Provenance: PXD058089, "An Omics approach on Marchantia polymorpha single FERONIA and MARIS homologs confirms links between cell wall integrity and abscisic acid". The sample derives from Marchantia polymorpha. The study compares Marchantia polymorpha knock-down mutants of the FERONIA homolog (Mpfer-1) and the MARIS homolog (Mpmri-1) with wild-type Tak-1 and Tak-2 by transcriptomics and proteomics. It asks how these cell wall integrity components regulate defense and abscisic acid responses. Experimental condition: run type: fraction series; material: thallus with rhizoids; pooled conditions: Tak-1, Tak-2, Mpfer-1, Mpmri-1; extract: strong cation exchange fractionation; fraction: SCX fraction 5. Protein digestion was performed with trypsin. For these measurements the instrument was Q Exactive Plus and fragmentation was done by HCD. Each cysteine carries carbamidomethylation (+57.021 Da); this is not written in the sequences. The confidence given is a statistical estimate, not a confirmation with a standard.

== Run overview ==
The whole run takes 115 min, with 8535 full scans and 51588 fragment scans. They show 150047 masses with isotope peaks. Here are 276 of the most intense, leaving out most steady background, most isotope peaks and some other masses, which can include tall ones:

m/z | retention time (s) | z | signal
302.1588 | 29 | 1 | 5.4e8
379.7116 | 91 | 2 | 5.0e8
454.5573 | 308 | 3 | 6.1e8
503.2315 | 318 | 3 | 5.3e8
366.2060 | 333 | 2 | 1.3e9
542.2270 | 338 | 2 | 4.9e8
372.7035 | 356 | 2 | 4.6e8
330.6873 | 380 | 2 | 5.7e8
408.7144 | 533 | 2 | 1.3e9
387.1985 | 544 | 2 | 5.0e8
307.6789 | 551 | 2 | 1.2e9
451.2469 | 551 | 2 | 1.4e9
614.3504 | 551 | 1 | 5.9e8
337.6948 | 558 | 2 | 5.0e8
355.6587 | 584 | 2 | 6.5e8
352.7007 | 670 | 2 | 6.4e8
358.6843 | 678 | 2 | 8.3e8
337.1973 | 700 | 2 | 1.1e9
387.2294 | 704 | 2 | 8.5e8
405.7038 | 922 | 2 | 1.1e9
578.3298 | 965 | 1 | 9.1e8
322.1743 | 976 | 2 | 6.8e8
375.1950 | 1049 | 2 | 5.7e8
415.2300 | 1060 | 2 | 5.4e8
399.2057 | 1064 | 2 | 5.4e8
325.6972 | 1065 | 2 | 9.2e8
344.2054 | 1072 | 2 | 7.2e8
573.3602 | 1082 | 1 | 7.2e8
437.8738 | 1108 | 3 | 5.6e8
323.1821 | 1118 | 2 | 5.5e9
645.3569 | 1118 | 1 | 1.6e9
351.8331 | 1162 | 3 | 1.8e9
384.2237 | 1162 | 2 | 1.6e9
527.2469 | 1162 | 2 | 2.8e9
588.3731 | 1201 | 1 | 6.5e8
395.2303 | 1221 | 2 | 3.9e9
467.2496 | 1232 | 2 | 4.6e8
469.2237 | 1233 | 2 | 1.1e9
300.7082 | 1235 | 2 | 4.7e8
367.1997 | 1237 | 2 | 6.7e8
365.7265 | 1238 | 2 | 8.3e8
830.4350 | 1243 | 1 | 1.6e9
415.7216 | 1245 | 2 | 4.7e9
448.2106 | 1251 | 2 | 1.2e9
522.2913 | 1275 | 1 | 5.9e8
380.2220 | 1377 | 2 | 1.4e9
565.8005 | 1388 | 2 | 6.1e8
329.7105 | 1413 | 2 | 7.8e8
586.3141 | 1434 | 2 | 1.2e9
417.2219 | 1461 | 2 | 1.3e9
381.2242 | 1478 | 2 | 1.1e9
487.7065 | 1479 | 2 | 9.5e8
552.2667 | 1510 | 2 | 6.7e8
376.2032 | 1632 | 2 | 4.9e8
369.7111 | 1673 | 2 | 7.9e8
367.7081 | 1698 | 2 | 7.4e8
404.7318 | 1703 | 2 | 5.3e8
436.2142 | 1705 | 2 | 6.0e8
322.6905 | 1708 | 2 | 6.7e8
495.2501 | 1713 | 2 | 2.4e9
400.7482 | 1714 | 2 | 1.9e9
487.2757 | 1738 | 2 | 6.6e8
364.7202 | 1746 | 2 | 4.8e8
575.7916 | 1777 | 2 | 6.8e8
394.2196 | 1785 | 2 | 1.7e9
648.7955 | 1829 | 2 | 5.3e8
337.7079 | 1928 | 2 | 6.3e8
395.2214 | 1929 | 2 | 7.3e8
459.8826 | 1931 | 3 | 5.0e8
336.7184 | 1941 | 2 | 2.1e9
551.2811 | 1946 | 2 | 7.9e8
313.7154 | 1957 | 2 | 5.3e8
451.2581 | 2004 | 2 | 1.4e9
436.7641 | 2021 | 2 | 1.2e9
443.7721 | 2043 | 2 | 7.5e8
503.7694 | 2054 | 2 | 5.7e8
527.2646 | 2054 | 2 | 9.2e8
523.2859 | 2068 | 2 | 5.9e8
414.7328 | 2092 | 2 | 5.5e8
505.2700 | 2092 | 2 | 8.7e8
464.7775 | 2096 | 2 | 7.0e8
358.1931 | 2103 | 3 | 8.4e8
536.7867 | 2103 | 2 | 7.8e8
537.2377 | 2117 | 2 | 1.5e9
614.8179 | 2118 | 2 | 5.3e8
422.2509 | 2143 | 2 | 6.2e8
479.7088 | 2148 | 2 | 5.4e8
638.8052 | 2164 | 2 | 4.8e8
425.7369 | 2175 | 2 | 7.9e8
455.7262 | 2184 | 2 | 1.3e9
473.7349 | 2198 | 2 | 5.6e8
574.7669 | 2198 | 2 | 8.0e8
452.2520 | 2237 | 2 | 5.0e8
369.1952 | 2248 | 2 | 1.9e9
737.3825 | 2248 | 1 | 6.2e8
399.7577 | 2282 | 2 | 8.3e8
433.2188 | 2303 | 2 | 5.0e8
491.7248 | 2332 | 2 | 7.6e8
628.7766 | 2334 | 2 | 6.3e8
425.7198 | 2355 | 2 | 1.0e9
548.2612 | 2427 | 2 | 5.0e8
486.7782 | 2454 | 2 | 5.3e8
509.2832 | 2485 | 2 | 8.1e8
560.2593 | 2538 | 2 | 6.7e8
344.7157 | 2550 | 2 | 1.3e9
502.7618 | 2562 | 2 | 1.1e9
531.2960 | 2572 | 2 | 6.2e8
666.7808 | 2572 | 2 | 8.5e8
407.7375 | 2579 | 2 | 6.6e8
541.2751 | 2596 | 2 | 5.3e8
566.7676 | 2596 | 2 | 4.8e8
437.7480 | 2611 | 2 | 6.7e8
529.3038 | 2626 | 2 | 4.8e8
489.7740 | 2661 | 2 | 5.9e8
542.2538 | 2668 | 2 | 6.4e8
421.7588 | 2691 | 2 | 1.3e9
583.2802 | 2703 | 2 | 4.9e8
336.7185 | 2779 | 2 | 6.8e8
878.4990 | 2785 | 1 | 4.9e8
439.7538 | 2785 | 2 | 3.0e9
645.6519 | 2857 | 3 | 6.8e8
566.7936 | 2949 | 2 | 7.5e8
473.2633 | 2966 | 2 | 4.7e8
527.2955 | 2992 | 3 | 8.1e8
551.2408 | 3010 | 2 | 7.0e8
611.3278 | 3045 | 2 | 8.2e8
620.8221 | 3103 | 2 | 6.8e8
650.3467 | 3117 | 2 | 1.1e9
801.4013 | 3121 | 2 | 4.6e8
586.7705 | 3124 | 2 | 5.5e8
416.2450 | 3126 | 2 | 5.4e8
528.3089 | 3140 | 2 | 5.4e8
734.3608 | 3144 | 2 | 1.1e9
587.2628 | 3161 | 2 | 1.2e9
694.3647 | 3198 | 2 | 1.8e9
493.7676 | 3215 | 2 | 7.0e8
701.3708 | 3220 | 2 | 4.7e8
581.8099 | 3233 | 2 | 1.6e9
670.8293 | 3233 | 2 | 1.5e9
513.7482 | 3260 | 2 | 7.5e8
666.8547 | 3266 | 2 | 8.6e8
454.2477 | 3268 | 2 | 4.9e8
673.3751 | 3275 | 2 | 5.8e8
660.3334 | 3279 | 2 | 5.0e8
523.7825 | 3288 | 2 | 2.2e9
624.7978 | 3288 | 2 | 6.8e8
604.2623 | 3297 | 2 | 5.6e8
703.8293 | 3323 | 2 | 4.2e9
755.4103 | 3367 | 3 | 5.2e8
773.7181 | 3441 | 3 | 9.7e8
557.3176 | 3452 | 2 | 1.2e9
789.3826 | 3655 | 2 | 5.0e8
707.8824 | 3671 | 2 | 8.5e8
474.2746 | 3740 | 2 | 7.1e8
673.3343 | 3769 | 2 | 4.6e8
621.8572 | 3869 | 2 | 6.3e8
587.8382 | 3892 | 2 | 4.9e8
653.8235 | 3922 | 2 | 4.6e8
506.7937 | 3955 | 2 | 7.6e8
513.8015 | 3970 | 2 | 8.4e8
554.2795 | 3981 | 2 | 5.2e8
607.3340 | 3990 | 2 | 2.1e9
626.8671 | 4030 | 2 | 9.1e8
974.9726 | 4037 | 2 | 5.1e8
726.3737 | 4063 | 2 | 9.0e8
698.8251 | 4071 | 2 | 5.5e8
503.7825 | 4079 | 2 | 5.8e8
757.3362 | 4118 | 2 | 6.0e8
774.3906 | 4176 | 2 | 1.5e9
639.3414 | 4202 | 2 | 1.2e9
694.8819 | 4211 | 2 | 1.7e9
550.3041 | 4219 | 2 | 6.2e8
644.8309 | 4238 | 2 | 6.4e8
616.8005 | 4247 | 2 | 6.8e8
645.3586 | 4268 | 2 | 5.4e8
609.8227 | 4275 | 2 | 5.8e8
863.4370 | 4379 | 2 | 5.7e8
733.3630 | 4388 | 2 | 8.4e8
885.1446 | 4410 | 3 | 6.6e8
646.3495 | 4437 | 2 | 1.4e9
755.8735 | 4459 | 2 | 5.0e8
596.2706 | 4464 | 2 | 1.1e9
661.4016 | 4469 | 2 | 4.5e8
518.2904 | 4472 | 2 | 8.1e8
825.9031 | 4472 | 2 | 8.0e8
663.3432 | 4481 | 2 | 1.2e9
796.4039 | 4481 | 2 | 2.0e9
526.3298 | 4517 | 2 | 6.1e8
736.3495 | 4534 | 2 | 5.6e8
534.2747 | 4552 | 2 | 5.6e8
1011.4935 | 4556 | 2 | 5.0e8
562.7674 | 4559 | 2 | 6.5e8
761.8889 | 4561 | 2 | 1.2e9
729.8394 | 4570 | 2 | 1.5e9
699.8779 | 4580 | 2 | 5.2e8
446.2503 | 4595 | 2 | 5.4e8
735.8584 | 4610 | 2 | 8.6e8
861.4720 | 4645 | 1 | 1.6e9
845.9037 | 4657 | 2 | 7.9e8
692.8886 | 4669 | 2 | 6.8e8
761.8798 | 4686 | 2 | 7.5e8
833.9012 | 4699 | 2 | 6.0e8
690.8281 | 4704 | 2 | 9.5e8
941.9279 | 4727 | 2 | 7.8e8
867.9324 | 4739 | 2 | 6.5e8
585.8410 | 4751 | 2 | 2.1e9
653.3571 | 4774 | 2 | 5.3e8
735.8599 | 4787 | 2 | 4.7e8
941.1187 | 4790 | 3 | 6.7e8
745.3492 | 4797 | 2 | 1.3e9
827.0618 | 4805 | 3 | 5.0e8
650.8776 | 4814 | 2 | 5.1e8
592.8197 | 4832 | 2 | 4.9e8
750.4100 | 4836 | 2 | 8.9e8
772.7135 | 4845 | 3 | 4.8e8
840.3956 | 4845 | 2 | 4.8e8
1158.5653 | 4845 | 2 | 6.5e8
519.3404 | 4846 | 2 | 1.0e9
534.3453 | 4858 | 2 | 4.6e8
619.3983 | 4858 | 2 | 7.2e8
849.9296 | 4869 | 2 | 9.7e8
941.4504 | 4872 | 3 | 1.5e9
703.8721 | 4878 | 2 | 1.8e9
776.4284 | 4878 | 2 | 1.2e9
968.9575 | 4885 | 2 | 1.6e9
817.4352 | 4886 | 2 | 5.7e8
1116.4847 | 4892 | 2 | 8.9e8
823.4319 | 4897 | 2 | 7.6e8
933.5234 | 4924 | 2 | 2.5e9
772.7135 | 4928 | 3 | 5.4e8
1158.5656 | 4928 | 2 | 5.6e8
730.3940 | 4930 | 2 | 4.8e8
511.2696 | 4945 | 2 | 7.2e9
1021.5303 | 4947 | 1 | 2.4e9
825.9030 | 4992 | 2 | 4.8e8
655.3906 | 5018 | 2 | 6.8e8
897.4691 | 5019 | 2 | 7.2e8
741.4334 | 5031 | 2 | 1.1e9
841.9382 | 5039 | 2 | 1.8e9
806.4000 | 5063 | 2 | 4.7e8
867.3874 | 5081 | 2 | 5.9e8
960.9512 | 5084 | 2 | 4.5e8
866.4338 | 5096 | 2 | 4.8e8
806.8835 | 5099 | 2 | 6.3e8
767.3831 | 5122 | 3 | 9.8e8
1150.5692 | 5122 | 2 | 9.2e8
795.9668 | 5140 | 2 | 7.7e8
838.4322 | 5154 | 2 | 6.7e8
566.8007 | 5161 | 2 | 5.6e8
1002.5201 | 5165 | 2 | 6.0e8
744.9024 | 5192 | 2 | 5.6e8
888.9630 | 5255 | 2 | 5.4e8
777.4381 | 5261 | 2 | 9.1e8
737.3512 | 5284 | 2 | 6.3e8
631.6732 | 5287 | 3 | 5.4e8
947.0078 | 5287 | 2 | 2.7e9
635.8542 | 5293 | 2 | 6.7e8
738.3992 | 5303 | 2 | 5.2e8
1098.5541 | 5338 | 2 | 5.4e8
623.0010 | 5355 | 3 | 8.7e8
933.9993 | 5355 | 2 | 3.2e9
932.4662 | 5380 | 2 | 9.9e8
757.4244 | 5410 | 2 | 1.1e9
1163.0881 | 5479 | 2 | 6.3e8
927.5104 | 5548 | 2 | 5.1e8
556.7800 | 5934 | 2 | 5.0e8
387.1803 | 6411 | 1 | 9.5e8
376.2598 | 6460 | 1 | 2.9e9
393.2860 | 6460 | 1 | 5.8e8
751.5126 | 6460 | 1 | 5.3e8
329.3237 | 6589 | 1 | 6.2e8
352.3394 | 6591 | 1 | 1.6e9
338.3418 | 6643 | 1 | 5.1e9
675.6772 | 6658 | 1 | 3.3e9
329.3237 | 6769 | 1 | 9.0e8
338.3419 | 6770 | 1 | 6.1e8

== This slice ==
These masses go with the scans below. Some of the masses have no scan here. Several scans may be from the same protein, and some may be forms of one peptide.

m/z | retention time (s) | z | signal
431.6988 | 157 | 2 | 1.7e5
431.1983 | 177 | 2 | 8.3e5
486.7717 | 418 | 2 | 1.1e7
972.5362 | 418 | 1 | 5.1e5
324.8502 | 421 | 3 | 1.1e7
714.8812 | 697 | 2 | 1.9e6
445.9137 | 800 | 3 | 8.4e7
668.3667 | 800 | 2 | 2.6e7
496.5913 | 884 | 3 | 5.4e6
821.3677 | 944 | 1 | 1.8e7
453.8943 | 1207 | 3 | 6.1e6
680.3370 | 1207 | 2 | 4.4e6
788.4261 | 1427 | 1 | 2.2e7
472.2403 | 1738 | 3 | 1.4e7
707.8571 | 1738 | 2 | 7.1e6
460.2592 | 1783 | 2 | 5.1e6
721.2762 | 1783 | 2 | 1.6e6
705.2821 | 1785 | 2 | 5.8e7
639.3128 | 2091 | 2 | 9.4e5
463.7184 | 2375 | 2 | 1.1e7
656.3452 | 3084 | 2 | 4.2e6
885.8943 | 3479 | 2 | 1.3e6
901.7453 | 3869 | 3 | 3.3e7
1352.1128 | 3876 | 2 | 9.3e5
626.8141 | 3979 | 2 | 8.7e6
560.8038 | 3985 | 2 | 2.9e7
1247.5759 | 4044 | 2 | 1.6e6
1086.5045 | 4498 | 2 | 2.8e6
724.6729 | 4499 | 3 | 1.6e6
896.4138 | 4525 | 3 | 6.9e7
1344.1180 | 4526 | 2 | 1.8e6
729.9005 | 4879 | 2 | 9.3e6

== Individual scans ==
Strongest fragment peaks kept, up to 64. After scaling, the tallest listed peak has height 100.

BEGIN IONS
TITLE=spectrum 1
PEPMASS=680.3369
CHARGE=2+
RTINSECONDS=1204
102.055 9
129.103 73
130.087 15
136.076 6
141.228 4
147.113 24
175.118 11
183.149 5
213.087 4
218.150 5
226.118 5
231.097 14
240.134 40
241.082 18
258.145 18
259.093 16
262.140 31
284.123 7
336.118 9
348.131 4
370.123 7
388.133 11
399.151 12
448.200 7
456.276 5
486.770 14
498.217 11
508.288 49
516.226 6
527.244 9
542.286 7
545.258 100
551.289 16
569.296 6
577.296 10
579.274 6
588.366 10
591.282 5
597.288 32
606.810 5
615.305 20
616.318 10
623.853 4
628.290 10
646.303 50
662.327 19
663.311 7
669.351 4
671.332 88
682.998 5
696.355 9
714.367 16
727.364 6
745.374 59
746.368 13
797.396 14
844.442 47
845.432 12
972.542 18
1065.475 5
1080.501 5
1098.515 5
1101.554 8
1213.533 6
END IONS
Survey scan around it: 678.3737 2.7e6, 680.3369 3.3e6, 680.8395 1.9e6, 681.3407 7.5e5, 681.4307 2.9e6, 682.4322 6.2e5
Peptide candidates:
1. EEEKVVTPGEDK (very high, 99%)
Annotation:
y1 147.113
y2 262.140
y4 448.200
y5 545.258
y6 646.303
y7 745.374
y8 844.442
y9 972.542
y9^2 486.770
y10^2 551.289
b2 259.093
b3 388.133
b4 516.226
b5 615.305
b6 714.367
b10 1098.515
y1-H2O 129.103
y1-NH3 130.087
y5-H2O 527.244
y6-H2O 628.290
y7-H2O 727.364
y10-H2O^2 542.286
y11-H2O^2 606.810
b2-H2O 241.082
b3-H2O 370.123
b4-H2O 498.217
b5-H2O 597.288
b6-H2O 696.355
b7-H2O 797.396
b10-H2O 1080.501
a1 102.055
a2 231.097
precursor-H2O^2 671.332
internal-EK-H2O 240.134
internal-EK 258.145
internal-PGE 284.123
internal-PGED 399.151

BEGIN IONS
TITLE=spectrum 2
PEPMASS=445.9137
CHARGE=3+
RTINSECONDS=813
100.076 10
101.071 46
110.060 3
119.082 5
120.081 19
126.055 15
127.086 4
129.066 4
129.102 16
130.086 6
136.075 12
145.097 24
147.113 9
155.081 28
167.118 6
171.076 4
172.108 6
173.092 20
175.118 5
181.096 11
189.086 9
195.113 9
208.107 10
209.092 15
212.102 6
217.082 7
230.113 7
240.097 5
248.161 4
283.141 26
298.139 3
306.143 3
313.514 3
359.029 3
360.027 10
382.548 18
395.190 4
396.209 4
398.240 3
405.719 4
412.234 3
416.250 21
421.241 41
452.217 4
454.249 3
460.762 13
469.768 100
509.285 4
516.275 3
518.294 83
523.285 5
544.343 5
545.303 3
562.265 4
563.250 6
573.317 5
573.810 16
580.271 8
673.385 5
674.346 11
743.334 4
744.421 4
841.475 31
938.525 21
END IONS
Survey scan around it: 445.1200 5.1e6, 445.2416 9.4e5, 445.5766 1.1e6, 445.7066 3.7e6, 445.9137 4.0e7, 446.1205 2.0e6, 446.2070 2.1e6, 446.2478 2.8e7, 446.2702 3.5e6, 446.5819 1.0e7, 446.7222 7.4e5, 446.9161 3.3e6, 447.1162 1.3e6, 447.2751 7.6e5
Peptide candidates:
1. ATQPPPAEKPATK (very high, 99%)
Annotation:
y1 147.113
y2 248.161
y4 416.250
y5 544.343
y6 673.385
y7 744.421
y8 841.475
y8^2 421.241
y9 938.525
y9^2 469.768
y10^2 518.294
b2 173.092
y1-H2O 129.102
y1-NH3 130.086
y4-H2O 398.240
y8-H2O^2 412.234
y9-H2O^2 460.762
y10-H2O^2 509.285
y11-H2O^2 573.317
y11-NH3^2 573.810
b2-H2O 155.081
b3-H2O 283.141
a2 145.097
internal-PP-CO 167.118
internal-PP 195.113
internal-TQ-H2O 212.102
internal-TQ 230.113
internal-PAE 298.139
internal-PPAE 395.190
internal-PPAEK 523.285
imm(Q) 101.071

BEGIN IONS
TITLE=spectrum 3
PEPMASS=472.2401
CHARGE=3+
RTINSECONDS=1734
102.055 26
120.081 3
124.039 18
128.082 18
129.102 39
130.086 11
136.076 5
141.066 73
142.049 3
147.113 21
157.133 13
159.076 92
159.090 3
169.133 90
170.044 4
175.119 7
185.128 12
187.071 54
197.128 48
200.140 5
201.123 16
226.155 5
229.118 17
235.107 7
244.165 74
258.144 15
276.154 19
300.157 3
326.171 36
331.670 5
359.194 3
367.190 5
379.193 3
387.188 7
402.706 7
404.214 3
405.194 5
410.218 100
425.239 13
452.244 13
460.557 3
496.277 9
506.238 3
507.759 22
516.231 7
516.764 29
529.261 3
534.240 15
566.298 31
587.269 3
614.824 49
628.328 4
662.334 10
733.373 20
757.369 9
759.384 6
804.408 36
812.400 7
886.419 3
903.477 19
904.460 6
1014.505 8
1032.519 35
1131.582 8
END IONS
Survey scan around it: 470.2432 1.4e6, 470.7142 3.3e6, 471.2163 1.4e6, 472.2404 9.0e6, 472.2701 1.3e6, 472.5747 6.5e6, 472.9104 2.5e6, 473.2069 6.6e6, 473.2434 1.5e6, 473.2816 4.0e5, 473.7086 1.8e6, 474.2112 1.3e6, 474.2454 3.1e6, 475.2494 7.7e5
Peptide candidates:
1. GEPVEVAAKEEEK (very high, 99%)
Annotation:
y1 147.113
y2 276.154
y3 405.194
y4 534.240
y5 662.334
y5^2 331.670
y6 733.373
y6^2 367.190
y7 804.408
y7^2 402.706
y8 903.477
y8^2 452.244
y9 1032.519
y9^2 516.764
y10 1131.582
y10^2 566.298
y11^2 614.824
y11^3 410.218
b2 187.071
y1-H2O 129.102
y1-NH3 130.086
y2-H2O 258.144
y3-H2O 387.188
y4-H2O 516.231
y9-H2O 1014.505
y9-H2O^2 507.759
a2 159.076
internal-PV-CO 169.133
internal-PV 197.128
internal-AK 200.140
internal-VE-CO 201.123
internal-VE 229.118
internal-EVA 300.157
internal-EPV 326.171
internal-PVEV 425.239
internal-PVEVA 496.277
imm(E) 102.055

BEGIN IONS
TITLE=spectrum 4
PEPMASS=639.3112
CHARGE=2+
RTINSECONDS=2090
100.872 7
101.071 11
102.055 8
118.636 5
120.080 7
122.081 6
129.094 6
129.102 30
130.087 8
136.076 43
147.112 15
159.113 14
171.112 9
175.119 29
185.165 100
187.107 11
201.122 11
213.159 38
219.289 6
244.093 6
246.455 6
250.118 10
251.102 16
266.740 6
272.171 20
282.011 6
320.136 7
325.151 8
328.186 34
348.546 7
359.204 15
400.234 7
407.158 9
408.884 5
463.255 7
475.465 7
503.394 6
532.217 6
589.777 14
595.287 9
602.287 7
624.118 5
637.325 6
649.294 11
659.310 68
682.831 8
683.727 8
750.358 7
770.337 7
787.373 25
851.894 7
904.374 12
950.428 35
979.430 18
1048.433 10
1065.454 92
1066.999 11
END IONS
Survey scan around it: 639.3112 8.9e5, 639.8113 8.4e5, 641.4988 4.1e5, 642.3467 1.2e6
Peptide candidates:
1. LVDYQGQDSPR (very high, 99%)
Annotation:
y1 175.119
y2 272.171
y3 359.204
y5 602.287
y6 659.310
y7 787.373
y8 950.428
y9 1065.454
b2 213.159
b3 328.186
y7-NH3 770.337
y9-NH3 1048.433
a2 185.165
internal-QD 244.093
internal-DYQ 407.158
imm(Q) 101.071
imm(Y) 136.076

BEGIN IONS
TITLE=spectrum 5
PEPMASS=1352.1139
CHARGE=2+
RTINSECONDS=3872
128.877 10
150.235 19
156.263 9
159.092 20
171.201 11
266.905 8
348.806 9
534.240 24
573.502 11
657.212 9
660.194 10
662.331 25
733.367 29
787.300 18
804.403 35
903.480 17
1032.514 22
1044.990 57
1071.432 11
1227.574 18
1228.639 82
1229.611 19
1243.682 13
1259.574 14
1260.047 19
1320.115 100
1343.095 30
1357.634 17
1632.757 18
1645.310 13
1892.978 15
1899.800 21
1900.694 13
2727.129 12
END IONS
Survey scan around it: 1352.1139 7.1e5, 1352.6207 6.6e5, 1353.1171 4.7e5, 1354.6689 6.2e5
Peptide candidates:
1. ANWGADGDQGVM[+15.9949]QEPVEVAAKEEEK (high, 90%)
Annotation:
y4 534.240
y5 662.331
y6 733.367
y7 804.403
y8 903.480
y9 1032.514
y11 1228.639
y14 1632.757
y19^2 1044.990
y23^2 1259.574
b8 787.300
b11 1071.432
b18 1899.800
y23-CH4SO^2 1227.574
precursor-H2O^2 1343.095
imm(W) 159.092

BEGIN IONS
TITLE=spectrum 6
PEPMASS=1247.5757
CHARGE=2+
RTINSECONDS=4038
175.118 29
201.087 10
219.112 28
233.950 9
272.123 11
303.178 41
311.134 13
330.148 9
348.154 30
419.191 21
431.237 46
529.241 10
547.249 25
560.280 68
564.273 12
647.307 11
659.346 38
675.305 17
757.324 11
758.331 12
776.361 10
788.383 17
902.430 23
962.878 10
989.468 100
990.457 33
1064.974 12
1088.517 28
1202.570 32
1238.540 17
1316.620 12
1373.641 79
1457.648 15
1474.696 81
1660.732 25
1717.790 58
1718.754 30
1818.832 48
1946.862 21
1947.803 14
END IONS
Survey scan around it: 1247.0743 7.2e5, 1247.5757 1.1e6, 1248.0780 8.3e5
Peptide candidates:
1. FAEAQQTGWTGNNVSNEVEQQR with an M+1 precursor (very high, 99%)
Annotation:
y1 175.118
y2 303.178
y3 431.237
y4 560.280
y5 659.346
y6 788.383
y7 902.430
y8 989.468
y9 1088.517
y10 1202.570
y11 1316.620
y12 1373.641
y13 1474.696
y15 1717.790
y16 1818.832
y17 1946.862
b2 219.112
b3 348.154
b4 419.191
b5 547.249
b6 675.305
b7 776.361
y13-NH3 1457.648
y19-NH3^2 1064.974
b3-H2O 330.148
b5-H2O 529.241
precursor-NH3^2 1238.540
internal-AE 201.087
internal-AEA 272.123

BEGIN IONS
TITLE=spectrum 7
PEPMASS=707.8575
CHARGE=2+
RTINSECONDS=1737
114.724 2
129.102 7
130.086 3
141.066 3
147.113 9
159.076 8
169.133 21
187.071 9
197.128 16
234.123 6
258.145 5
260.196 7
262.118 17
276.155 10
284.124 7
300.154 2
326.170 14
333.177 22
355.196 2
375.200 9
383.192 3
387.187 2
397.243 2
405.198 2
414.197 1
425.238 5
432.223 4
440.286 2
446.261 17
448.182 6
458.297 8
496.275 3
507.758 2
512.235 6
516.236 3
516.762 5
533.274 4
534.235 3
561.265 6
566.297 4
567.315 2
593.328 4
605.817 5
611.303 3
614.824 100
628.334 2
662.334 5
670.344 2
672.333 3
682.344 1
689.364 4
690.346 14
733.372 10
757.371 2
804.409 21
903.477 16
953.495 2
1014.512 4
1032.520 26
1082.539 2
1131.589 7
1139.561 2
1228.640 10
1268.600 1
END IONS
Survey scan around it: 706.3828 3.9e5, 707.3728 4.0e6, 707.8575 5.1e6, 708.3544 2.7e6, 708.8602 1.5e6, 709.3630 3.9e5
The same neutral mass as scan 3, at another charge and at about the same time. Shared peaks include that scan's y6, y7, y8, y9, y9^2, y10, y10^2 and y11^2.
Peptide candidates:
1. GEPVEVAAKEEEK (very high, 99%)
Annotation:
y1 147.113
y2 276.155
y3 405.198
y4 534.235
y5 662.334
y6 733.372
y7 804.409
y8 903.477
y9 1032.520
y9^2 516.762
y10 1131.589
y10^2 566.297
y11 1228.640
y11^2 614.824
b2 187.071
b3 284.124
b4 383.192
b5 512.235
b6 611.303
b7 682.344
b11 1139.561
b12 1268.600
y1-H2O 129.102
y1-NH3 130.086
y2-H2O 258.145
y3-H2O 387.187
y9-H2O 1014.512
y9-H2O^2 507.758
y11-H2O^2 605.817
y12-H2O^2 670.344
a2 159.076
a4 355.196
internal-PV-CO 169.133
internal-PV 197.128
internal-EVA 300.154
internal-EPV 326.170
internal-PVEV 425.238
internal-PVEVA 496.275
internal-PVEVAA 567.315

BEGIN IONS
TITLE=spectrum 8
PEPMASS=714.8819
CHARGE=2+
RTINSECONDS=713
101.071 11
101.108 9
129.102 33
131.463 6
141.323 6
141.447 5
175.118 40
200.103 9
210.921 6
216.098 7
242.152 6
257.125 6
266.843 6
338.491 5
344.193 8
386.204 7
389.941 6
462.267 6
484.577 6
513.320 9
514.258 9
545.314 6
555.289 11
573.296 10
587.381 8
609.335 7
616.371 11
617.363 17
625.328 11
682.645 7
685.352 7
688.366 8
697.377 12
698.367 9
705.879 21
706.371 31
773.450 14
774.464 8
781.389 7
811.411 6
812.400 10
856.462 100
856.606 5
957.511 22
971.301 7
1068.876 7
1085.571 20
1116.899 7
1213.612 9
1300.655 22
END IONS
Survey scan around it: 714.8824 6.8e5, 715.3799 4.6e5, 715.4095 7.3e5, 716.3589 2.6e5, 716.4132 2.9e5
Peptide candidates:
1. KSQQTPAAAQATAR (very high, 99%)
Annotation:
y1 175.118
y7 688.366
y9 856.462
y10 957.511
y11 1085.571
y12 1213.612
y13 1300.655
b3 344.193
b5 573.296
b5-H2O 555.289
a1 101.108
precursor-H2O^2 705.879
precursor-NH3^2 706.371
internal-AQ 200.103
internal-SQ 216.098
internal-QQ 257.125
imm(Q) 101.071

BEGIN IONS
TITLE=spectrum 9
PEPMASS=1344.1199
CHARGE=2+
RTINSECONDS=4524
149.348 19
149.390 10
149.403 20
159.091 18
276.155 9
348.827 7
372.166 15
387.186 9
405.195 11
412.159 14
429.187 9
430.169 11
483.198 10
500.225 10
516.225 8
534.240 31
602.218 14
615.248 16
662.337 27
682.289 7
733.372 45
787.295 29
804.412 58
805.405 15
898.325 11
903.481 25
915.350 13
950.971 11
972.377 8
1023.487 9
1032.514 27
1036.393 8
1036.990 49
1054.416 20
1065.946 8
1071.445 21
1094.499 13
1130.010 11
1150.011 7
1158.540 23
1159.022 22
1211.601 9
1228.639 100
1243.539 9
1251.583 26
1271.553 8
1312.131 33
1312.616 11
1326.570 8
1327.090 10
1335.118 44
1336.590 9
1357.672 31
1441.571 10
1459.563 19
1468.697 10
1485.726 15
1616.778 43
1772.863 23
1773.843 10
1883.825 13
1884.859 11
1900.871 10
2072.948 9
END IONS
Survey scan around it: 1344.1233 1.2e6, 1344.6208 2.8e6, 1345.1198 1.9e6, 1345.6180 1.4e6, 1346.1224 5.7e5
Relative to scan 5, the neutral mass is about 15.99 Da lighter. Recurring here: scan 5's b11, y4, y5, y6, y7, y8, y9 and y11. Shifted by that mass, divided by the ion's charge: that scan's b18 to 1883.825, y14 to 1616.778, y19^2 to 1036.990, y23^2 to 1251.583.
Peptide candidates:
1. ANWGADGDQGVMQEPVEVAAKEEEK (very high, 99%)
Annotation:
y2 276.155
y3 405.195
y4 534.240
y5 662.337
y6 733.372
y7 804.412
y8 903.481
y9 1032.514
y11 1228.639
y12 1357.672
y13 1485.726
y14 1616.778
y16 1772.863
y17^2 950.971
y19 2072.948
y19^2 1036.990
y20^2 1094.499
y21^2 1130.010
y22^2 1158.540
y23^2 1251.583
b3 372.166
b4 429.187
b5 500.225
b6 615.248
b8 787.295
b9 915.350
b10 972.377
b11 1071.445
b14 1459.563
b18 1883.825
y3-H2O 387.186
y4-H2O 516.225
y11-NH3 1211.601
y13-NH3 1468.697
y22-NH3^2 1150.011
b4-NH3 412.159
b5-NH3 483.198
b9-NH3 898.325
b11-NH3 1054.416
b14-H2O 1441.571
precursor-H2O^2 1335.118
internal-WGAD 430.169
imm(W) 159.091

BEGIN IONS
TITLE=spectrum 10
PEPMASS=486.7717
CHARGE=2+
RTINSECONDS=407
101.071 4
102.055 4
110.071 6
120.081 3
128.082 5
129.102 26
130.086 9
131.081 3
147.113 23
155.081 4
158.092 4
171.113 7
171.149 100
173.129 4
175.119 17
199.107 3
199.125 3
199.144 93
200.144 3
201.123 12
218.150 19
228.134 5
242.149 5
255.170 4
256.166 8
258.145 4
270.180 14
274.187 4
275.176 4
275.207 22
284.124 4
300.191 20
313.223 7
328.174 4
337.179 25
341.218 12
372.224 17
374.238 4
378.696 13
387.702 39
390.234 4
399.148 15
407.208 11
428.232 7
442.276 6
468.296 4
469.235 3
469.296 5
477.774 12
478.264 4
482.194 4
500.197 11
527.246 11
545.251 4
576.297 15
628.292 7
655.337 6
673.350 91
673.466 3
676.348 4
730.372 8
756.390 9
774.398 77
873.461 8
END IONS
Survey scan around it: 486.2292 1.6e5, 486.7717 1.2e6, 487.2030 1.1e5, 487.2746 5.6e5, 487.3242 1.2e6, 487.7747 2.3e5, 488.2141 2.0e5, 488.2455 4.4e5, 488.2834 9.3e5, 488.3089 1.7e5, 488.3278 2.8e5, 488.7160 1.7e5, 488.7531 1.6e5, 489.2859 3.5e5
Peptide candidates:
1. VVTPGEDKK (very high, 99%)
Annotation:
y1 147.113
y2 275.207
y3 390.234
y5 576.297
y6 673.350
y6^2 337.179
y7 774.398
y7^2 387.702
y8 873.461
b2 199.144
b3 300.191
y1-H2O 129.102
y1-NH3 130.086
y3-H2O 372.224
y6-H2O 655.337
y6-H2O^2 328.174
y7-H2O 756.390
y7-H2O^2 378.696
y8-H2O^2 428.232
a2 171.149
internal-PG 155.081
internal-TP-CO 171.113
internal-VT-CO 173.129
internal-TP 199.107
internal-VT 201.123
internal-PGE 284.124
internal-PGED 399.148
internal-PGEDK 527.246
imm(E) 102.055

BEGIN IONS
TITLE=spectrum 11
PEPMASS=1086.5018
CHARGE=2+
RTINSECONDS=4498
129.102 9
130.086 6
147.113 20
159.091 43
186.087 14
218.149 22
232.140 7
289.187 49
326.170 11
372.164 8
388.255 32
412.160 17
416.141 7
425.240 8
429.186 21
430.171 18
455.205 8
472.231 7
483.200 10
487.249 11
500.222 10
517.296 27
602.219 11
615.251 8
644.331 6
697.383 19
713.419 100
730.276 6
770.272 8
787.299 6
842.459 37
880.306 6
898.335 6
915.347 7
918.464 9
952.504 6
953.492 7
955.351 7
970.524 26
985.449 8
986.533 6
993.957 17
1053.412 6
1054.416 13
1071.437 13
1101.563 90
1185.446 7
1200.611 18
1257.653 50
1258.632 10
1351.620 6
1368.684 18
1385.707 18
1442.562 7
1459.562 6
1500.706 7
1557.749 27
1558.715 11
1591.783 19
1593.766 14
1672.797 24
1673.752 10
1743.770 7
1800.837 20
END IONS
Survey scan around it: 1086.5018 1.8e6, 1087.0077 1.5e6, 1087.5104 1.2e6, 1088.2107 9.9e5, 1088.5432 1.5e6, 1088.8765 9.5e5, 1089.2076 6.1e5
Relative to scan 9, this peptide measures about 515.24 Da lighter. Shared peaks include that scan's b3, b4, b5, b6, b8, b9 and b11. Shifted by that mass, divided by the ion's charge: that scan's y11 to 713.419 (y7 here), y14 to 1101.563 (y10 here), y16 to 1257.653 (y12 here), y23^2 to 993.957 (y19^2 here).
Peptide candidates:
1. ANWGADGDQGVMQEPVEVAAK (very high, 99%)
Annotation:
y1 147.113
y2 218.149
y3 289.187
y4 388.255
y5 517.296
y7 713.419
y8 842.459
y9 970.524
y10 1101.563
y11 1200.611
y12 1257.653
y13 1385.707
y15 1557.749
y16 1672.797
y18 1800.837
y19^2 993.957
b2 186.087
b3 372.164
b4 429.186
b5 500.222
b6 615.251
b8 787.299
b9 915.347
b11 1071.437
y1-H2O 129.102
y1-NH3 130.086
y9-H2O 952.504
y9-NH3 953.492
y13-NH3 1368.684
y19-NH3^2 985.449
b4-NH3 412.160
b5-NH3 483.200
b8-NH3 770.272
b9-NH3 898.335
b10-NH3 955.351
b11-NH3 1054.416
b12-NH3 1185.446
b14-NH3 1442.562
a5 472.231
internal-EPV 326.170
internal-DGDQ 416.141
internal-PVEV 425.240
internal-WGAD 430.171
imm(W) 159.091

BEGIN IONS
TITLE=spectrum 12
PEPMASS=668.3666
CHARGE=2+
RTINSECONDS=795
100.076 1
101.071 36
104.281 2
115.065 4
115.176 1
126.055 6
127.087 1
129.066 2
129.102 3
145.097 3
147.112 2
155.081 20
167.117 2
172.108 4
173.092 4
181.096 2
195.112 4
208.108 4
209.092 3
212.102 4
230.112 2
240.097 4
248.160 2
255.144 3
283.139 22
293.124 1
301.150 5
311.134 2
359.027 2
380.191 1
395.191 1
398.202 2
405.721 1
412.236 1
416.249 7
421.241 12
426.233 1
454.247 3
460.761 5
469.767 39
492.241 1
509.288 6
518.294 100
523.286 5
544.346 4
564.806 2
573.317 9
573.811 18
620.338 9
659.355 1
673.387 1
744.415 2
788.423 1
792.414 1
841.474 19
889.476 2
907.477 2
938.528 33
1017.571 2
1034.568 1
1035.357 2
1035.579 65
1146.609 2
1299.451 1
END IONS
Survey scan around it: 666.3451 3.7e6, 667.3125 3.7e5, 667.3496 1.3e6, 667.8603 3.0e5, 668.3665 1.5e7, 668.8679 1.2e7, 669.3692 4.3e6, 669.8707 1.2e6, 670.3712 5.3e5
The same neutral mass as scan 2, at another charge and at about the same time. The peaks in common include scan 2's y4, y5, y6, y8, y8^2, y9, y9^2 and y10^2.
Peptide candidates:
1. ATQPPPAEKPATK (very high, 99%)
Annotation:
y1 147.112
y2 248.160
y4 416.249
y5 544.346
y6 673.387
y8 841.474
y8^2 421.241
y9 938.528
y9^2 469.767
y10 1035.579
y10^2 518.294
b2 173.092
b3 301.150
b4 398.202
y1-H2O 129.102
y8-H2O^2 412.236
y9-H2O^2 460.761
y10-H2O 1017.571
y10-H2O^2 509.288
y11-NH3 1146.609
y11-H2O^2 573.317
y11-NH3^2 573.811
b2-H2O 155.081
b3-H2O 283.139
b4-H2O 380.191
a2 145.097
precursor-H2O^2 659.355
internal-PP-CO 167.117
internal-PP 195.112
internal-TQ-H2O 212.102
internal-TQ 230.112
internal-PPAE 395.191
internal-PAEK 426.233
internal-PPPAE 492.241
internal-PPAEK 523.286
internal-PPPAEK 620.338
imm(Q) 101.071

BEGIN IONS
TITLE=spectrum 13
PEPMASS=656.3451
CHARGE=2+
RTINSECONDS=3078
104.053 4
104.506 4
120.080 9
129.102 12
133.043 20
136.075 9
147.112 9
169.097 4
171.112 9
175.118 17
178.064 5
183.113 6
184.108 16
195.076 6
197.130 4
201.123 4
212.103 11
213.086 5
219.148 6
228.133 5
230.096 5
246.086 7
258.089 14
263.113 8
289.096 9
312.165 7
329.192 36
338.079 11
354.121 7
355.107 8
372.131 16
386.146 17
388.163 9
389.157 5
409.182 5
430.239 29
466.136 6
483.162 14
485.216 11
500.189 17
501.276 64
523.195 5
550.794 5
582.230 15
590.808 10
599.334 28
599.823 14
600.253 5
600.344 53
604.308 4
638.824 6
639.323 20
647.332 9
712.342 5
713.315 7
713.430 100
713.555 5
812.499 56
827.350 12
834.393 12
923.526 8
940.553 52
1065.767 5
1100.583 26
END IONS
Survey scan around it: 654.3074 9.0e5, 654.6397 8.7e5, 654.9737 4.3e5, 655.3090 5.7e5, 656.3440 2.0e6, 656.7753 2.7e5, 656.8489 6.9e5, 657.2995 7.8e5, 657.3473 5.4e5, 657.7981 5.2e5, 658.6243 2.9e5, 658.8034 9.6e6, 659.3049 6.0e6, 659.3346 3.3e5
Peptide candidates:
1. NPCQVLVATPGR (very high, 99%)
Annotation:
y1 175.118
y3 329.192
y4 430.239
y5 501.276
y6 600.344
y7 713.430
y8 812.499
y9 940.553
y10 1100.583
y10^2 550.794
b2 212.103
b3 372.131
b4 500.189
b6 712.342
y3-NH3 312.165
y9-NH3 923.526
y11-NH3^2 590.808
b2-NH3 195.076
b3-H2O 354.121
b3-NH3 355.107
b4-NH3 483.162
b5-NH3 582.230
a2 184.108
precursor-H2O^2 647.332
internal-VA 171.112
internal-QV 228.133
internal-PC-CO 230.096
internal-PC 258.089
internal-CQ 289.096
internal-PCQ 386.146
internal-CQV 388.163
internal-PCQV 485.216
imm(C(cam)) 133.043

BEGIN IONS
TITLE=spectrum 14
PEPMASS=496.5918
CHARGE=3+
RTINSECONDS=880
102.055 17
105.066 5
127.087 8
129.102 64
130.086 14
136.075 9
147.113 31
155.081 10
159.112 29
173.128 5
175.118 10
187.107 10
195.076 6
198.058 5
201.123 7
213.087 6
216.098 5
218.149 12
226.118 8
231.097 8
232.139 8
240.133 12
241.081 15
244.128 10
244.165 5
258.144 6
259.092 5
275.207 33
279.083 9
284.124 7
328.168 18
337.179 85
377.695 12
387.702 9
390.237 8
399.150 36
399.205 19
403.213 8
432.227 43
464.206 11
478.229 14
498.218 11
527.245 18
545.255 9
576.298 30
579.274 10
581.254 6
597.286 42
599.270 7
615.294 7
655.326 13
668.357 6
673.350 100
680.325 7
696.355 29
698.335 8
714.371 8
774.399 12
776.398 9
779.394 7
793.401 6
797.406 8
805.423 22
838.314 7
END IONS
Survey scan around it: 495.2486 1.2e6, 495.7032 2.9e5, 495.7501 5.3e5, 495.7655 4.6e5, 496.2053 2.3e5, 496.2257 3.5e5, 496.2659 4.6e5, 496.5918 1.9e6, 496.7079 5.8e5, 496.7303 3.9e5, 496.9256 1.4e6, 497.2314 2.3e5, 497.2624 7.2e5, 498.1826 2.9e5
Against scan 1, this peptide measures about 128.09 Da heavier. Recurring here: that scan's b2, b5, b6 and y1. Moved by the same mass: that scan's y2 to 390.237 (y3 here), y4 to 576.298 (y5 here), y5 to 673.350 (y6 here), y6 to 774.399 (y7 here).
Peptide candidates:
1. EEEKVVTPGEDKK (very high, 99%)
Annotation:
y1 147.113
y2 275.207
y3 390.237
y5 576.298
y6 673.350
y6^2 337.179
y7 774.399
y7^2 387.702
b2 259.092
b5 615.294
b6 714.371
y1-H2O 129.102
y1-NH3 130.086
y3-NH3^2 187.107
b2-H2O 241.081
b4-H2O 498.218
b5-H2O 597.286
b6-H2O 696.355
b7-H2O 797.406
b7-H2O^2 399.205
a1 102.055
a2 231.097
internal-PG-CO 127.087
internal-PG 155.081
internal-VT-CO 173.128
internal-VT 201.123
internal-EK-H2O 240.133
internal-DK 244.128
internal-EK 258.144
internal-PGE 284.124
internal-PGED 399.150
internal-PGEDK 527.245

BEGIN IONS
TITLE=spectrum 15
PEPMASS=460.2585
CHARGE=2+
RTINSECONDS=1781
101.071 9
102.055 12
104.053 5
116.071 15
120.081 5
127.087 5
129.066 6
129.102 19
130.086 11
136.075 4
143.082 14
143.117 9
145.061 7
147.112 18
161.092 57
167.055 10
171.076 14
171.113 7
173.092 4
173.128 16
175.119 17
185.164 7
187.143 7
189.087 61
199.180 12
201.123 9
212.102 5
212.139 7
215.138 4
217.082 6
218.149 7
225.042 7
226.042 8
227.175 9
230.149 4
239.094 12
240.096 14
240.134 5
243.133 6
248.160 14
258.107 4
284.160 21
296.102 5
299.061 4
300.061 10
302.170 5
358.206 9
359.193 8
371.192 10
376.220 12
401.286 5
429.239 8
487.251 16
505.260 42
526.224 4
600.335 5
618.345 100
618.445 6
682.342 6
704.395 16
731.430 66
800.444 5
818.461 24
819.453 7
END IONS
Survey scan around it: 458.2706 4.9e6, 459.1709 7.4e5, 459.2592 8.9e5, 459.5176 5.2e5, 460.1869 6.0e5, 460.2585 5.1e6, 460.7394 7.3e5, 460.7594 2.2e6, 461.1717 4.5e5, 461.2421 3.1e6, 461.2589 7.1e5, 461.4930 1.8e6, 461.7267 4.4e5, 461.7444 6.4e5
Peptide candidates:
1. TSILEQTK (very high, 99%)
Annotation:
y1 147.112
y2 248.160
y3 376.220
y4 505.260
y5 618.345
y6 731.430
y7 818.461
b2 189.087
b3 302.170
y1-H2O 129.102
y1-NH3 130.086
y2-H2O 230.149
y3-H2O 358.206
y3-NH3 359.193
y4-H2O 487.251
y5-H2O 600.335
y7-H2O 800.444
b2-H2O 171.076
b3-H2O 284.160
a2 161.092
internal-SI-CO 173.128
internal-IL-CO 199.180
internal-SI 201.123
internal-LE-CO 215.138
internal-IL 227.175
internal-EQ-H2O 240.096
internal-LE 243.133
internal-EQ 258.107
internal-LEQ 371.192
imm(Q) 101.071
imm(E) 102.055

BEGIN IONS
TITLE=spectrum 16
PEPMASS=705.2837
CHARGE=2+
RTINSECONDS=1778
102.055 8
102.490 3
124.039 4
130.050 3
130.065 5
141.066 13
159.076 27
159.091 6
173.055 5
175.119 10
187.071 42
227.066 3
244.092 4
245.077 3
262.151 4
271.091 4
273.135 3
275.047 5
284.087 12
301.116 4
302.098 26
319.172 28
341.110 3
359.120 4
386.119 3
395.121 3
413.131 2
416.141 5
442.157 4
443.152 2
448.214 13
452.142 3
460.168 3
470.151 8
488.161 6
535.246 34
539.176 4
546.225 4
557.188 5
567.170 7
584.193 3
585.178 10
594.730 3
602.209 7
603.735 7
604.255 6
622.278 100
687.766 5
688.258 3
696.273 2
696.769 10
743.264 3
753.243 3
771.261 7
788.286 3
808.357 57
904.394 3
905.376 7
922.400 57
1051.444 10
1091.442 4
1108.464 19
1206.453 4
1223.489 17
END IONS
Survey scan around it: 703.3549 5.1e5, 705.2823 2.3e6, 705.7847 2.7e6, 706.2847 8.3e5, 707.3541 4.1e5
Peptide candidates:
1. GEDGENWSSEGSR (very high, 99%)
Annotation:
y1 175.119
y2 262.151
y3 319.172
y4 448.214
y5 535.246
y6 622.278
y7 808.357
y8 922.400
y9 1051.444
y10 1108.464
y11 1223.489
b2 187.071
b3 302.098
b4 359.120
b5 488.161
b6 602.209
b7 788.286
y8-H2O 904.394
y8-NH3 905.376
y10-NH3 1091.442
y10-NH3^2 546.225
y11-NH3 1206.453
y11-NH3^2 603.735
b3-H2O 284.087
b4-H2O 341.110
b5-H2O 470.151
b6-H2O 584.193
b6-NH3 585.178
b7-NH3 771.261
a2 159.076
a5 460.168
precursor-H2O^2 696.273
precursor-NH3^2 696.769
internal-DG 173.055
internal-ED-H2O 227.066
internal-EN 244.092
internal-ED 245.077
internal-GEN 301.116
internal-DGEN 416.141
imm(E) 102.055
imm(W) 159.091

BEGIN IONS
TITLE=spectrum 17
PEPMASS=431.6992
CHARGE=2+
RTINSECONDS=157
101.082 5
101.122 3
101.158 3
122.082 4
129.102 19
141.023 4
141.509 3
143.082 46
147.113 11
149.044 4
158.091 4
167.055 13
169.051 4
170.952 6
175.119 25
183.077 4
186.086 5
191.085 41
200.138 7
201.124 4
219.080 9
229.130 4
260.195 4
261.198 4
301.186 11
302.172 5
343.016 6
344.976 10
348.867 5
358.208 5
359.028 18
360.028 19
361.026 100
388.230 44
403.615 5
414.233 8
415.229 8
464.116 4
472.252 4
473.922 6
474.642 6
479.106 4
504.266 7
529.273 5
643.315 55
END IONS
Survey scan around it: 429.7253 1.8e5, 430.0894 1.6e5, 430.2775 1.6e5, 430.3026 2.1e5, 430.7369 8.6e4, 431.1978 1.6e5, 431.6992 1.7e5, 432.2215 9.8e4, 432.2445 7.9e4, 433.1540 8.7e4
Peptide candidates:
1. SMGGGGGGPGK with an M+1 precursor (very high, 99%)
Annotation:
y1 147.113
y3 301.186
y4 358.208
y5 415.229
y6 472.252
y7 529.273
y9 643.315
b2 219.080
y1-H2O 129.102
a2 191.085

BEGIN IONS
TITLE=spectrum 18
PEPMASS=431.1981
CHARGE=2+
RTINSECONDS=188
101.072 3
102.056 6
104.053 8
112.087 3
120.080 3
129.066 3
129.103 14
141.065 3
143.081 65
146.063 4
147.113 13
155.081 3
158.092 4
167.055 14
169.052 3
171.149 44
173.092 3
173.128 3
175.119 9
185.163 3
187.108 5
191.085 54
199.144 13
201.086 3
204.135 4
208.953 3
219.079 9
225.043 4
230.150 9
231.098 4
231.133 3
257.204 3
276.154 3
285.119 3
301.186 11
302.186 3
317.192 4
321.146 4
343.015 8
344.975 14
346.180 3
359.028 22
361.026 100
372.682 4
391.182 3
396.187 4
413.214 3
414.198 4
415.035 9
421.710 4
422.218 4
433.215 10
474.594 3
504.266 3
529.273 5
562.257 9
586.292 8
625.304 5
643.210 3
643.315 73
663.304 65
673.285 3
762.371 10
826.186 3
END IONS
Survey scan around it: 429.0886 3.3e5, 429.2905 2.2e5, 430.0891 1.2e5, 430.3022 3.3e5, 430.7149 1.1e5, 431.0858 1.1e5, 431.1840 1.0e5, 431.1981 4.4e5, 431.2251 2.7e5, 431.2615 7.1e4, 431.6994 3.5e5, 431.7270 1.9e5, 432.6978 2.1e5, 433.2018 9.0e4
Peptide candidates:
1. SMGGGGGGPGK (high, 90%)
Annotation:
y1 147.113
y2 204.135
y3 301.186
y7 529.273
y8 586.292
y9 643.315
b2 219.079
y1-H2O 129.103
y2-NH3 187.108
a2 191.085
imm(M) 104.053

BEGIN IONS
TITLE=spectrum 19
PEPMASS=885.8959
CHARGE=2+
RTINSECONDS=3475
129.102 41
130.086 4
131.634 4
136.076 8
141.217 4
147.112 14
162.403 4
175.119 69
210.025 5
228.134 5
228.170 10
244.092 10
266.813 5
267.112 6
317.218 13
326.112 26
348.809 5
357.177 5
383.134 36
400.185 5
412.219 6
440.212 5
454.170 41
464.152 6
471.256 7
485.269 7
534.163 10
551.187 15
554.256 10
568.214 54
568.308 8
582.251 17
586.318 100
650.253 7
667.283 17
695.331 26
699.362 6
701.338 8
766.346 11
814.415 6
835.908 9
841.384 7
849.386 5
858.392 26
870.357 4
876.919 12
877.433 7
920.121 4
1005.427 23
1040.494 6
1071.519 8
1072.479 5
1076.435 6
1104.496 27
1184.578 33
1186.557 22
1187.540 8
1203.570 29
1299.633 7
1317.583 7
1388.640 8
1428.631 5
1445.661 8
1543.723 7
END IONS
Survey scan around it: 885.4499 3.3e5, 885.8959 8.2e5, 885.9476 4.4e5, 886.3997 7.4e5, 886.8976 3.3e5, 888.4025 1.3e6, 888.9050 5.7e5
Peptide candidates: no peptide assigned

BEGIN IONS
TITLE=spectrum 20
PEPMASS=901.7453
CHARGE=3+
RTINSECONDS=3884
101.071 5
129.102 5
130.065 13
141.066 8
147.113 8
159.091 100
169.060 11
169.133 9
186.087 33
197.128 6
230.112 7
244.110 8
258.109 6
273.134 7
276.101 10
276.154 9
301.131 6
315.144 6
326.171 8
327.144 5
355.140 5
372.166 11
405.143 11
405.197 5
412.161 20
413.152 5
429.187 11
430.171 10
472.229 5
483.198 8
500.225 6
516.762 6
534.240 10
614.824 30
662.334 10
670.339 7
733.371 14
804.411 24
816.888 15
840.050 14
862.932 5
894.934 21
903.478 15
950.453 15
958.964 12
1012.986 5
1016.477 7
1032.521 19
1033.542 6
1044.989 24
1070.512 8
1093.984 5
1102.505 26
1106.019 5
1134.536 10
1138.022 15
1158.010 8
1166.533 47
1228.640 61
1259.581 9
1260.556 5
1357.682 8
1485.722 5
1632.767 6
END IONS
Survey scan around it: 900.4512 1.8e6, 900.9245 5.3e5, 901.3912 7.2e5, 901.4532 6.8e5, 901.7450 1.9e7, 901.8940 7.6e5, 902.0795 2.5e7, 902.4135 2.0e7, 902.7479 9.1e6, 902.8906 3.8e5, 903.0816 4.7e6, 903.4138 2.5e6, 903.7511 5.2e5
The same neutral mass as scan 5, in a different charge state and at about the same time. The peaks in common include scan 5's y6, y7, y8, y9, y11, y14, y19^2 and y23^2.
Peptide candidates:
1. ANWGADGDQGVM[+15.9949]QEPVEVAAKEEEK (very high, 99%)
Annotation:
y1 147.113
y2 276.154
y3 405.197
y4 534.240
y5 662.334
y6 733.371
y7 804.411
y8 903.478
y9 1032.521
y9^2 516.762
y11 1228.640
y11^2 614.824
y12 1357.682
y14 1632.767
y14^2 816.888
y16^2 894.934
y17^2 958.964
y18^2 1016.477
y19^2 1044.989
y20^2 1102.505
y21^2 1138.022
y22^2 1166.533
y23^2 1259.581
y23^3 840.050
b2 186.087
b3 372.166
b4 429.187
b5 500.225
y1-H2O 129.102
y12-H2O^2 670.339
y16-CH4SO^2 862.932
y17-NH3^2 950.453
y19-CH4SO^2 1012.986
y20-NH3^2 1093.984
y21-CH4SO^2 1106.019
y22-CH4SO^2 1134.536
y22-NH3^2 1158.010
b2-NH3 169.060
b3-NH3 355.140
b4-NH3 412.161
b5-NH3 483.198
a5 472.229
internal-PV-CO 169.133
internal-PV 197.128
internal-QE-CO 230.112
internal-WG 244.110
internal-QE 258.109
internal-NW-CO 273.134
internal-M[+15.9949]Q 276.101
internal-NW 301.131
internal-WGA 315.144
internal-EPV 326.171
internal-M[+15.9949]QE 405.143
internal-WGAD 430.171
imm(Q) 101.071
imm(W) 159.091

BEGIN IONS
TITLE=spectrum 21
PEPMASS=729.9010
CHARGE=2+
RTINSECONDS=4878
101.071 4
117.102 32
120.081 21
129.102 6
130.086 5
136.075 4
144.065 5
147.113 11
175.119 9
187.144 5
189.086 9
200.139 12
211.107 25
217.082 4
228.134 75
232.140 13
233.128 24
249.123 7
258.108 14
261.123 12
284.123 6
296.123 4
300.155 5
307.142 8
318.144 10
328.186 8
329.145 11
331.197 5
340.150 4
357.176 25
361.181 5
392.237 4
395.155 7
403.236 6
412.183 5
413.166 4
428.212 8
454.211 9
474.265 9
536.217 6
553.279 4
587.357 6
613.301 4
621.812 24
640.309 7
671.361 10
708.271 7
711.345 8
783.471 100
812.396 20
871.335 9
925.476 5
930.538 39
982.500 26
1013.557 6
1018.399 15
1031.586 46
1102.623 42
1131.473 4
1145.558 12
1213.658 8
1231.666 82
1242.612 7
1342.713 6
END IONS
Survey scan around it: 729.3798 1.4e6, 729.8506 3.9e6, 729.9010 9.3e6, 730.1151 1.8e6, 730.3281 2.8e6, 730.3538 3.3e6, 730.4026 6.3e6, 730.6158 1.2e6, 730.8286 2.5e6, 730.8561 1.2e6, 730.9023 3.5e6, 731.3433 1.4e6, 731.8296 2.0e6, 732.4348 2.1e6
Peptide candidates:
1. VQEATFPVILEGR (very high, 99%)
Annotation:
y1 175.119
y2 232.140
y3 361.181
y4 474.265
y7 783.471
y7^2 392.237
y8 930.538
y9 1031.586
y10 1102.623
y11 1231.666
b2 228.134
b3 357.176
b4 428.212
y11-H2O 1213.658
y12-H2O^2 671.361
b2-NH3 211.107
b3-NH3 340.150
a2 200.139
internal-TF 249.123
internal-QE 258.108
internal-LEG 300.155
internal-QEA 329.145
imm(Q) 101.071
imm(F) 120.081

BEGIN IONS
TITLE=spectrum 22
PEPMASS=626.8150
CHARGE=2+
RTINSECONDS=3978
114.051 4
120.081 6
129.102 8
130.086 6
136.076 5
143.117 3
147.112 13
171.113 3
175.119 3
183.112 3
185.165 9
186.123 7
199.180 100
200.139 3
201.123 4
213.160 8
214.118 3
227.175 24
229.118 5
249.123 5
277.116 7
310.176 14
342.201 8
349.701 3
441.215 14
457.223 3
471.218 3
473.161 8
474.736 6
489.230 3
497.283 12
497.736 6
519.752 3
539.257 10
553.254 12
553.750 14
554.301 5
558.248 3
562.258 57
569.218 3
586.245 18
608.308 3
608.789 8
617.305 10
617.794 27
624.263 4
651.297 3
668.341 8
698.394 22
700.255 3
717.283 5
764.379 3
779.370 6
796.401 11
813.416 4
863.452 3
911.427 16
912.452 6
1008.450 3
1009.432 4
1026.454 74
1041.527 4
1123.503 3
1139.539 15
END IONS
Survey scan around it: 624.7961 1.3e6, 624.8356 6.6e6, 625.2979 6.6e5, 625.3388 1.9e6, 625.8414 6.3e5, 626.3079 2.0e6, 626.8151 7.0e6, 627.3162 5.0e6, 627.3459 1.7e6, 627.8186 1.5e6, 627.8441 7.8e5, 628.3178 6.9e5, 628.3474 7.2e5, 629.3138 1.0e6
Peptide candidates:
1. LLDDQNLMYK (very high, 99%)
Annotation:
y1 147.112
y2 310.176
y3 441.215
y4 554.301
y5 668.341
y6 796.401
y7 911.427
y8 1026.454
y9 1139.539
b2 227.175
b3 342.201
b4 457.223
y1-H2O 129.102
y1-NH3 130.086
y6-NH3 779.370
y8-H2O 1008.450
y8-NH3 1009.432
a2 199.180
internal-LD-CO 201.123
internal-LD 229.118
internal-DQNL 471.218
internal-DDQN 473.161
imm(Y) 136.076

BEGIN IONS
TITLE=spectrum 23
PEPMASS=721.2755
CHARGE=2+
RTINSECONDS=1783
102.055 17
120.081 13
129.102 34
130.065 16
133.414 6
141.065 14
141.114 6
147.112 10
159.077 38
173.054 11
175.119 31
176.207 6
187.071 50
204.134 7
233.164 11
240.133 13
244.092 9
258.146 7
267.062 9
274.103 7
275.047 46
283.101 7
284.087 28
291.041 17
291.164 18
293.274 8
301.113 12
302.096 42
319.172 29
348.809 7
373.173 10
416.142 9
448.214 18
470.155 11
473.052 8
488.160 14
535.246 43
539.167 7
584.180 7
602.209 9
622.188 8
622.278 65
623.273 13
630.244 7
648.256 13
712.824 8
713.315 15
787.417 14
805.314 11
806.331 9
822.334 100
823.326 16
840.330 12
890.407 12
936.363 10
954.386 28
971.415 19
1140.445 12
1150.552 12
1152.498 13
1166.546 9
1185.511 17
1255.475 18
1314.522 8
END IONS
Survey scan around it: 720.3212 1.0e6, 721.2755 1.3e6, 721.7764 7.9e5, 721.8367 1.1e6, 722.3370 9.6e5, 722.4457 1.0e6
Relative to scan 16, the neutral mass is about 31.98 Da heavier. Recurring here: scan 16's b3, b5, b6, y1, y3, y4, y5 and y6. Moved by the same mass: scan 16's y8 to 954.386, y10 to 1140.445, y11 to 1255.475.
Peptide candidates:
1. GEDGENW[+31.9898]SSEGSR (high, 90%)
Annotation:
y1 175.119
y3 319.172
y4 448.214
y5 535.246
y6 622.278
y8 954.386
y10 1140.445
y11 1255.475
b2 187.071
b3 302.096
b5 488.160
b6 602.209
y7-H2O 822.334
y7-NH3 823.326
y8-H2O 936.363
b3-H2O 284.087
b5-H2O 470.155
a2 159.077
a3 274.103
internal-DG 173.054
internal-EN 244.092
internal-GEN-H2O 283.101
internal-GEN 301.113
internal-DGEN 416.142
imm(E) 102.055

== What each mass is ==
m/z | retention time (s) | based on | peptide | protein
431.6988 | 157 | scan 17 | SMGGGGGGPGK with an M+1 precursor | ATP-dependent RNA helicase (A0AAF6BX69)
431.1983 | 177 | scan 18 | SMGGGGGGPGK | ATP-dependent RNA helicase (A0AAF6BX69)
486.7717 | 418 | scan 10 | VVTPGEDKK | Hyaluronan/mRNA-binding protein domain-containing protein (A0AAF6B6A8)
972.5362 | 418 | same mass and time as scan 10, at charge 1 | VVTPGEDKK | Hyaluronan/mRNA-binding protein domain-containing protein (A0AAF6B6A8)
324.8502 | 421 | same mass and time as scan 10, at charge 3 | VVTPGEDKK | Hyaluronan/mRNA-binding protein domain-containing protein (A0AAF6B6A8)
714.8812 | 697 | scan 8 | KSQQTPAAAQATAR | Hyaluronan/mRNA-binding protein domain-containing protein (A0AAF6B6A8)
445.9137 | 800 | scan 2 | ATQPPPAEKPATK | Hyaluronan/mRNA-binding protein domain-containing protein (A0AAF6B6A8)
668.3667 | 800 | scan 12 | ATQPPPAEKPATK | Hyaluronan/mRNA-binding protein domain-containing protein (A0AAF6B6A8)
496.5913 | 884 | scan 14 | EEEKVVTPGEDKK | Hyaluronan/mRNA-binding protein domain-containing protein (A0AAF6B6A8)
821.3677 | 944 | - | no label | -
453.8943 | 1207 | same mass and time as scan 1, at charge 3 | EEEKVVTPGEDK | Hyaluronan/mRNA-binding protein domain-containing protein (A0AAF6B6A8)
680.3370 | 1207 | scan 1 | EEEKVVTPGEDK | Hyaluronan/mRNA-binding protein domain-containing protein (A0AAF6B6A8)
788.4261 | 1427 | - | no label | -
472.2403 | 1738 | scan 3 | GEPVEVAAKEEEK | a variant or close relative of Hyaluronan/mRNA-binding protein domain-containing protein (A0AAF6B6A8)
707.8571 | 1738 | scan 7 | GEPVEVAAKEEEK | a variant or close relative of Hyaluronan/mRNA-binding protein domain-containing protein (A0AAF6B6A8)
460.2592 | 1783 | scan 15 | TSILEQTK | ORF464
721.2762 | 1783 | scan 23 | GEDGENW[+31.9898]SSEGSR | Hyaluronan/mRNA-binding protein domain-containing protein (A0AAF6B6A8)
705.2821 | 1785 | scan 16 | GEDGENWSSEGSR | Hyaluronan/mRNA-binding protein domain-containing protein (A0AAF6B6A8)
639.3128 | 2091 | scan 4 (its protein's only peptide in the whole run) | LVDYQGQDSPR | J domain-containing protein (A0A176W0C4) (rests on one peptide)
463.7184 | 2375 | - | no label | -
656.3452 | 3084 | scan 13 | NPCQVLVATPGR | ATP-dependent RNA helicase (A0AAF6BX69)
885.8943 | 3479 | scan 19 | no label | -
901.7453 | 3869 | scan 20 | ANWGADGDQGVM[+15.9949]QEPVEVAAKEEEK | Hyaluronan/mRNA-binding protein domain-containing protein (A0AAF6B6A8)
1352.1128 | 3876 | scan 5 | ANWGADGDQGVM[+15.9949]QEPVEVAAKEEEK | Hyaluronan/mRNA-binding protein domain-containing protein (A0AAF6B6A8)
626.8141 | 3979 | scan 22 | LLDDQNLMYK | ORF464
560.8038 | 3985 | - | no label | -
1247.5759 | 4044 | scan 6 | FAEAQQTGWTGNNVSNEVEQQR with an M+1 precursor | ATP-dependent RNA helicase (A0AAF6BX69)
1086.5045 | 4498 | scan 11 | ANWGADGDQGVMQEPVEVAAK | Hyaluronan/mRNA-binding protein domain-containing protein (A0AAF6B6A8)
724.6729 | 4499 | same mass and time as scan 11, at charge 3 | ANWGADGDQGVMQEPVEVAAK | Hyaluronan/mRNA-binding protein domain-containing protein (A0AAF6B6A8)
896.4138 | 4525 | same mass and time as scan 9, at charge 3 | ANWGADGDQGVMQEPVEVAAKEEEK | Hyaluronan/mRNA-binding protein domain-containing protein (A0AAF6B6A8)
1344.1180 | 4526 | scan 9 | ANWGADGDQGVMQEPVEVAAKEEEK | Hyaluronan/mRNA-binding protein domain-containing protein (A0AAF6B6A8)
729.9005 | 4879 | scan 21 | VQEATFPVILEGR | ATP-dependent RNA helicase (A0AAF6BX69)

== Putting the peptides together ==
- Scans 1, 2, 3, 5, 7, 8, 9, 10, 11, 12, 14, 16, 20 and 23: 9 peptides of Hyaluronan/mRNA-binding protein domain-containing protein (Mp_4g04410, A0AAF6B6A8) or of its close relatives.
- Scans 6, 13, 17, 18 and 21: 4 peptides of ATP-dependent RNA helicase (Mp_7g07740, A0AAF6BX69). These scans cover residues 345-355, 357-378, 429-441 and 530-541 of its 871 residues.
- Scans 15 and 22: 2 peptides of Translocon at the inner envelope membrane of chloroplasts 214 (ORF464, A0A2Z6DT97). These scans cover residues 120-127 and 322-331 of its 464 residues.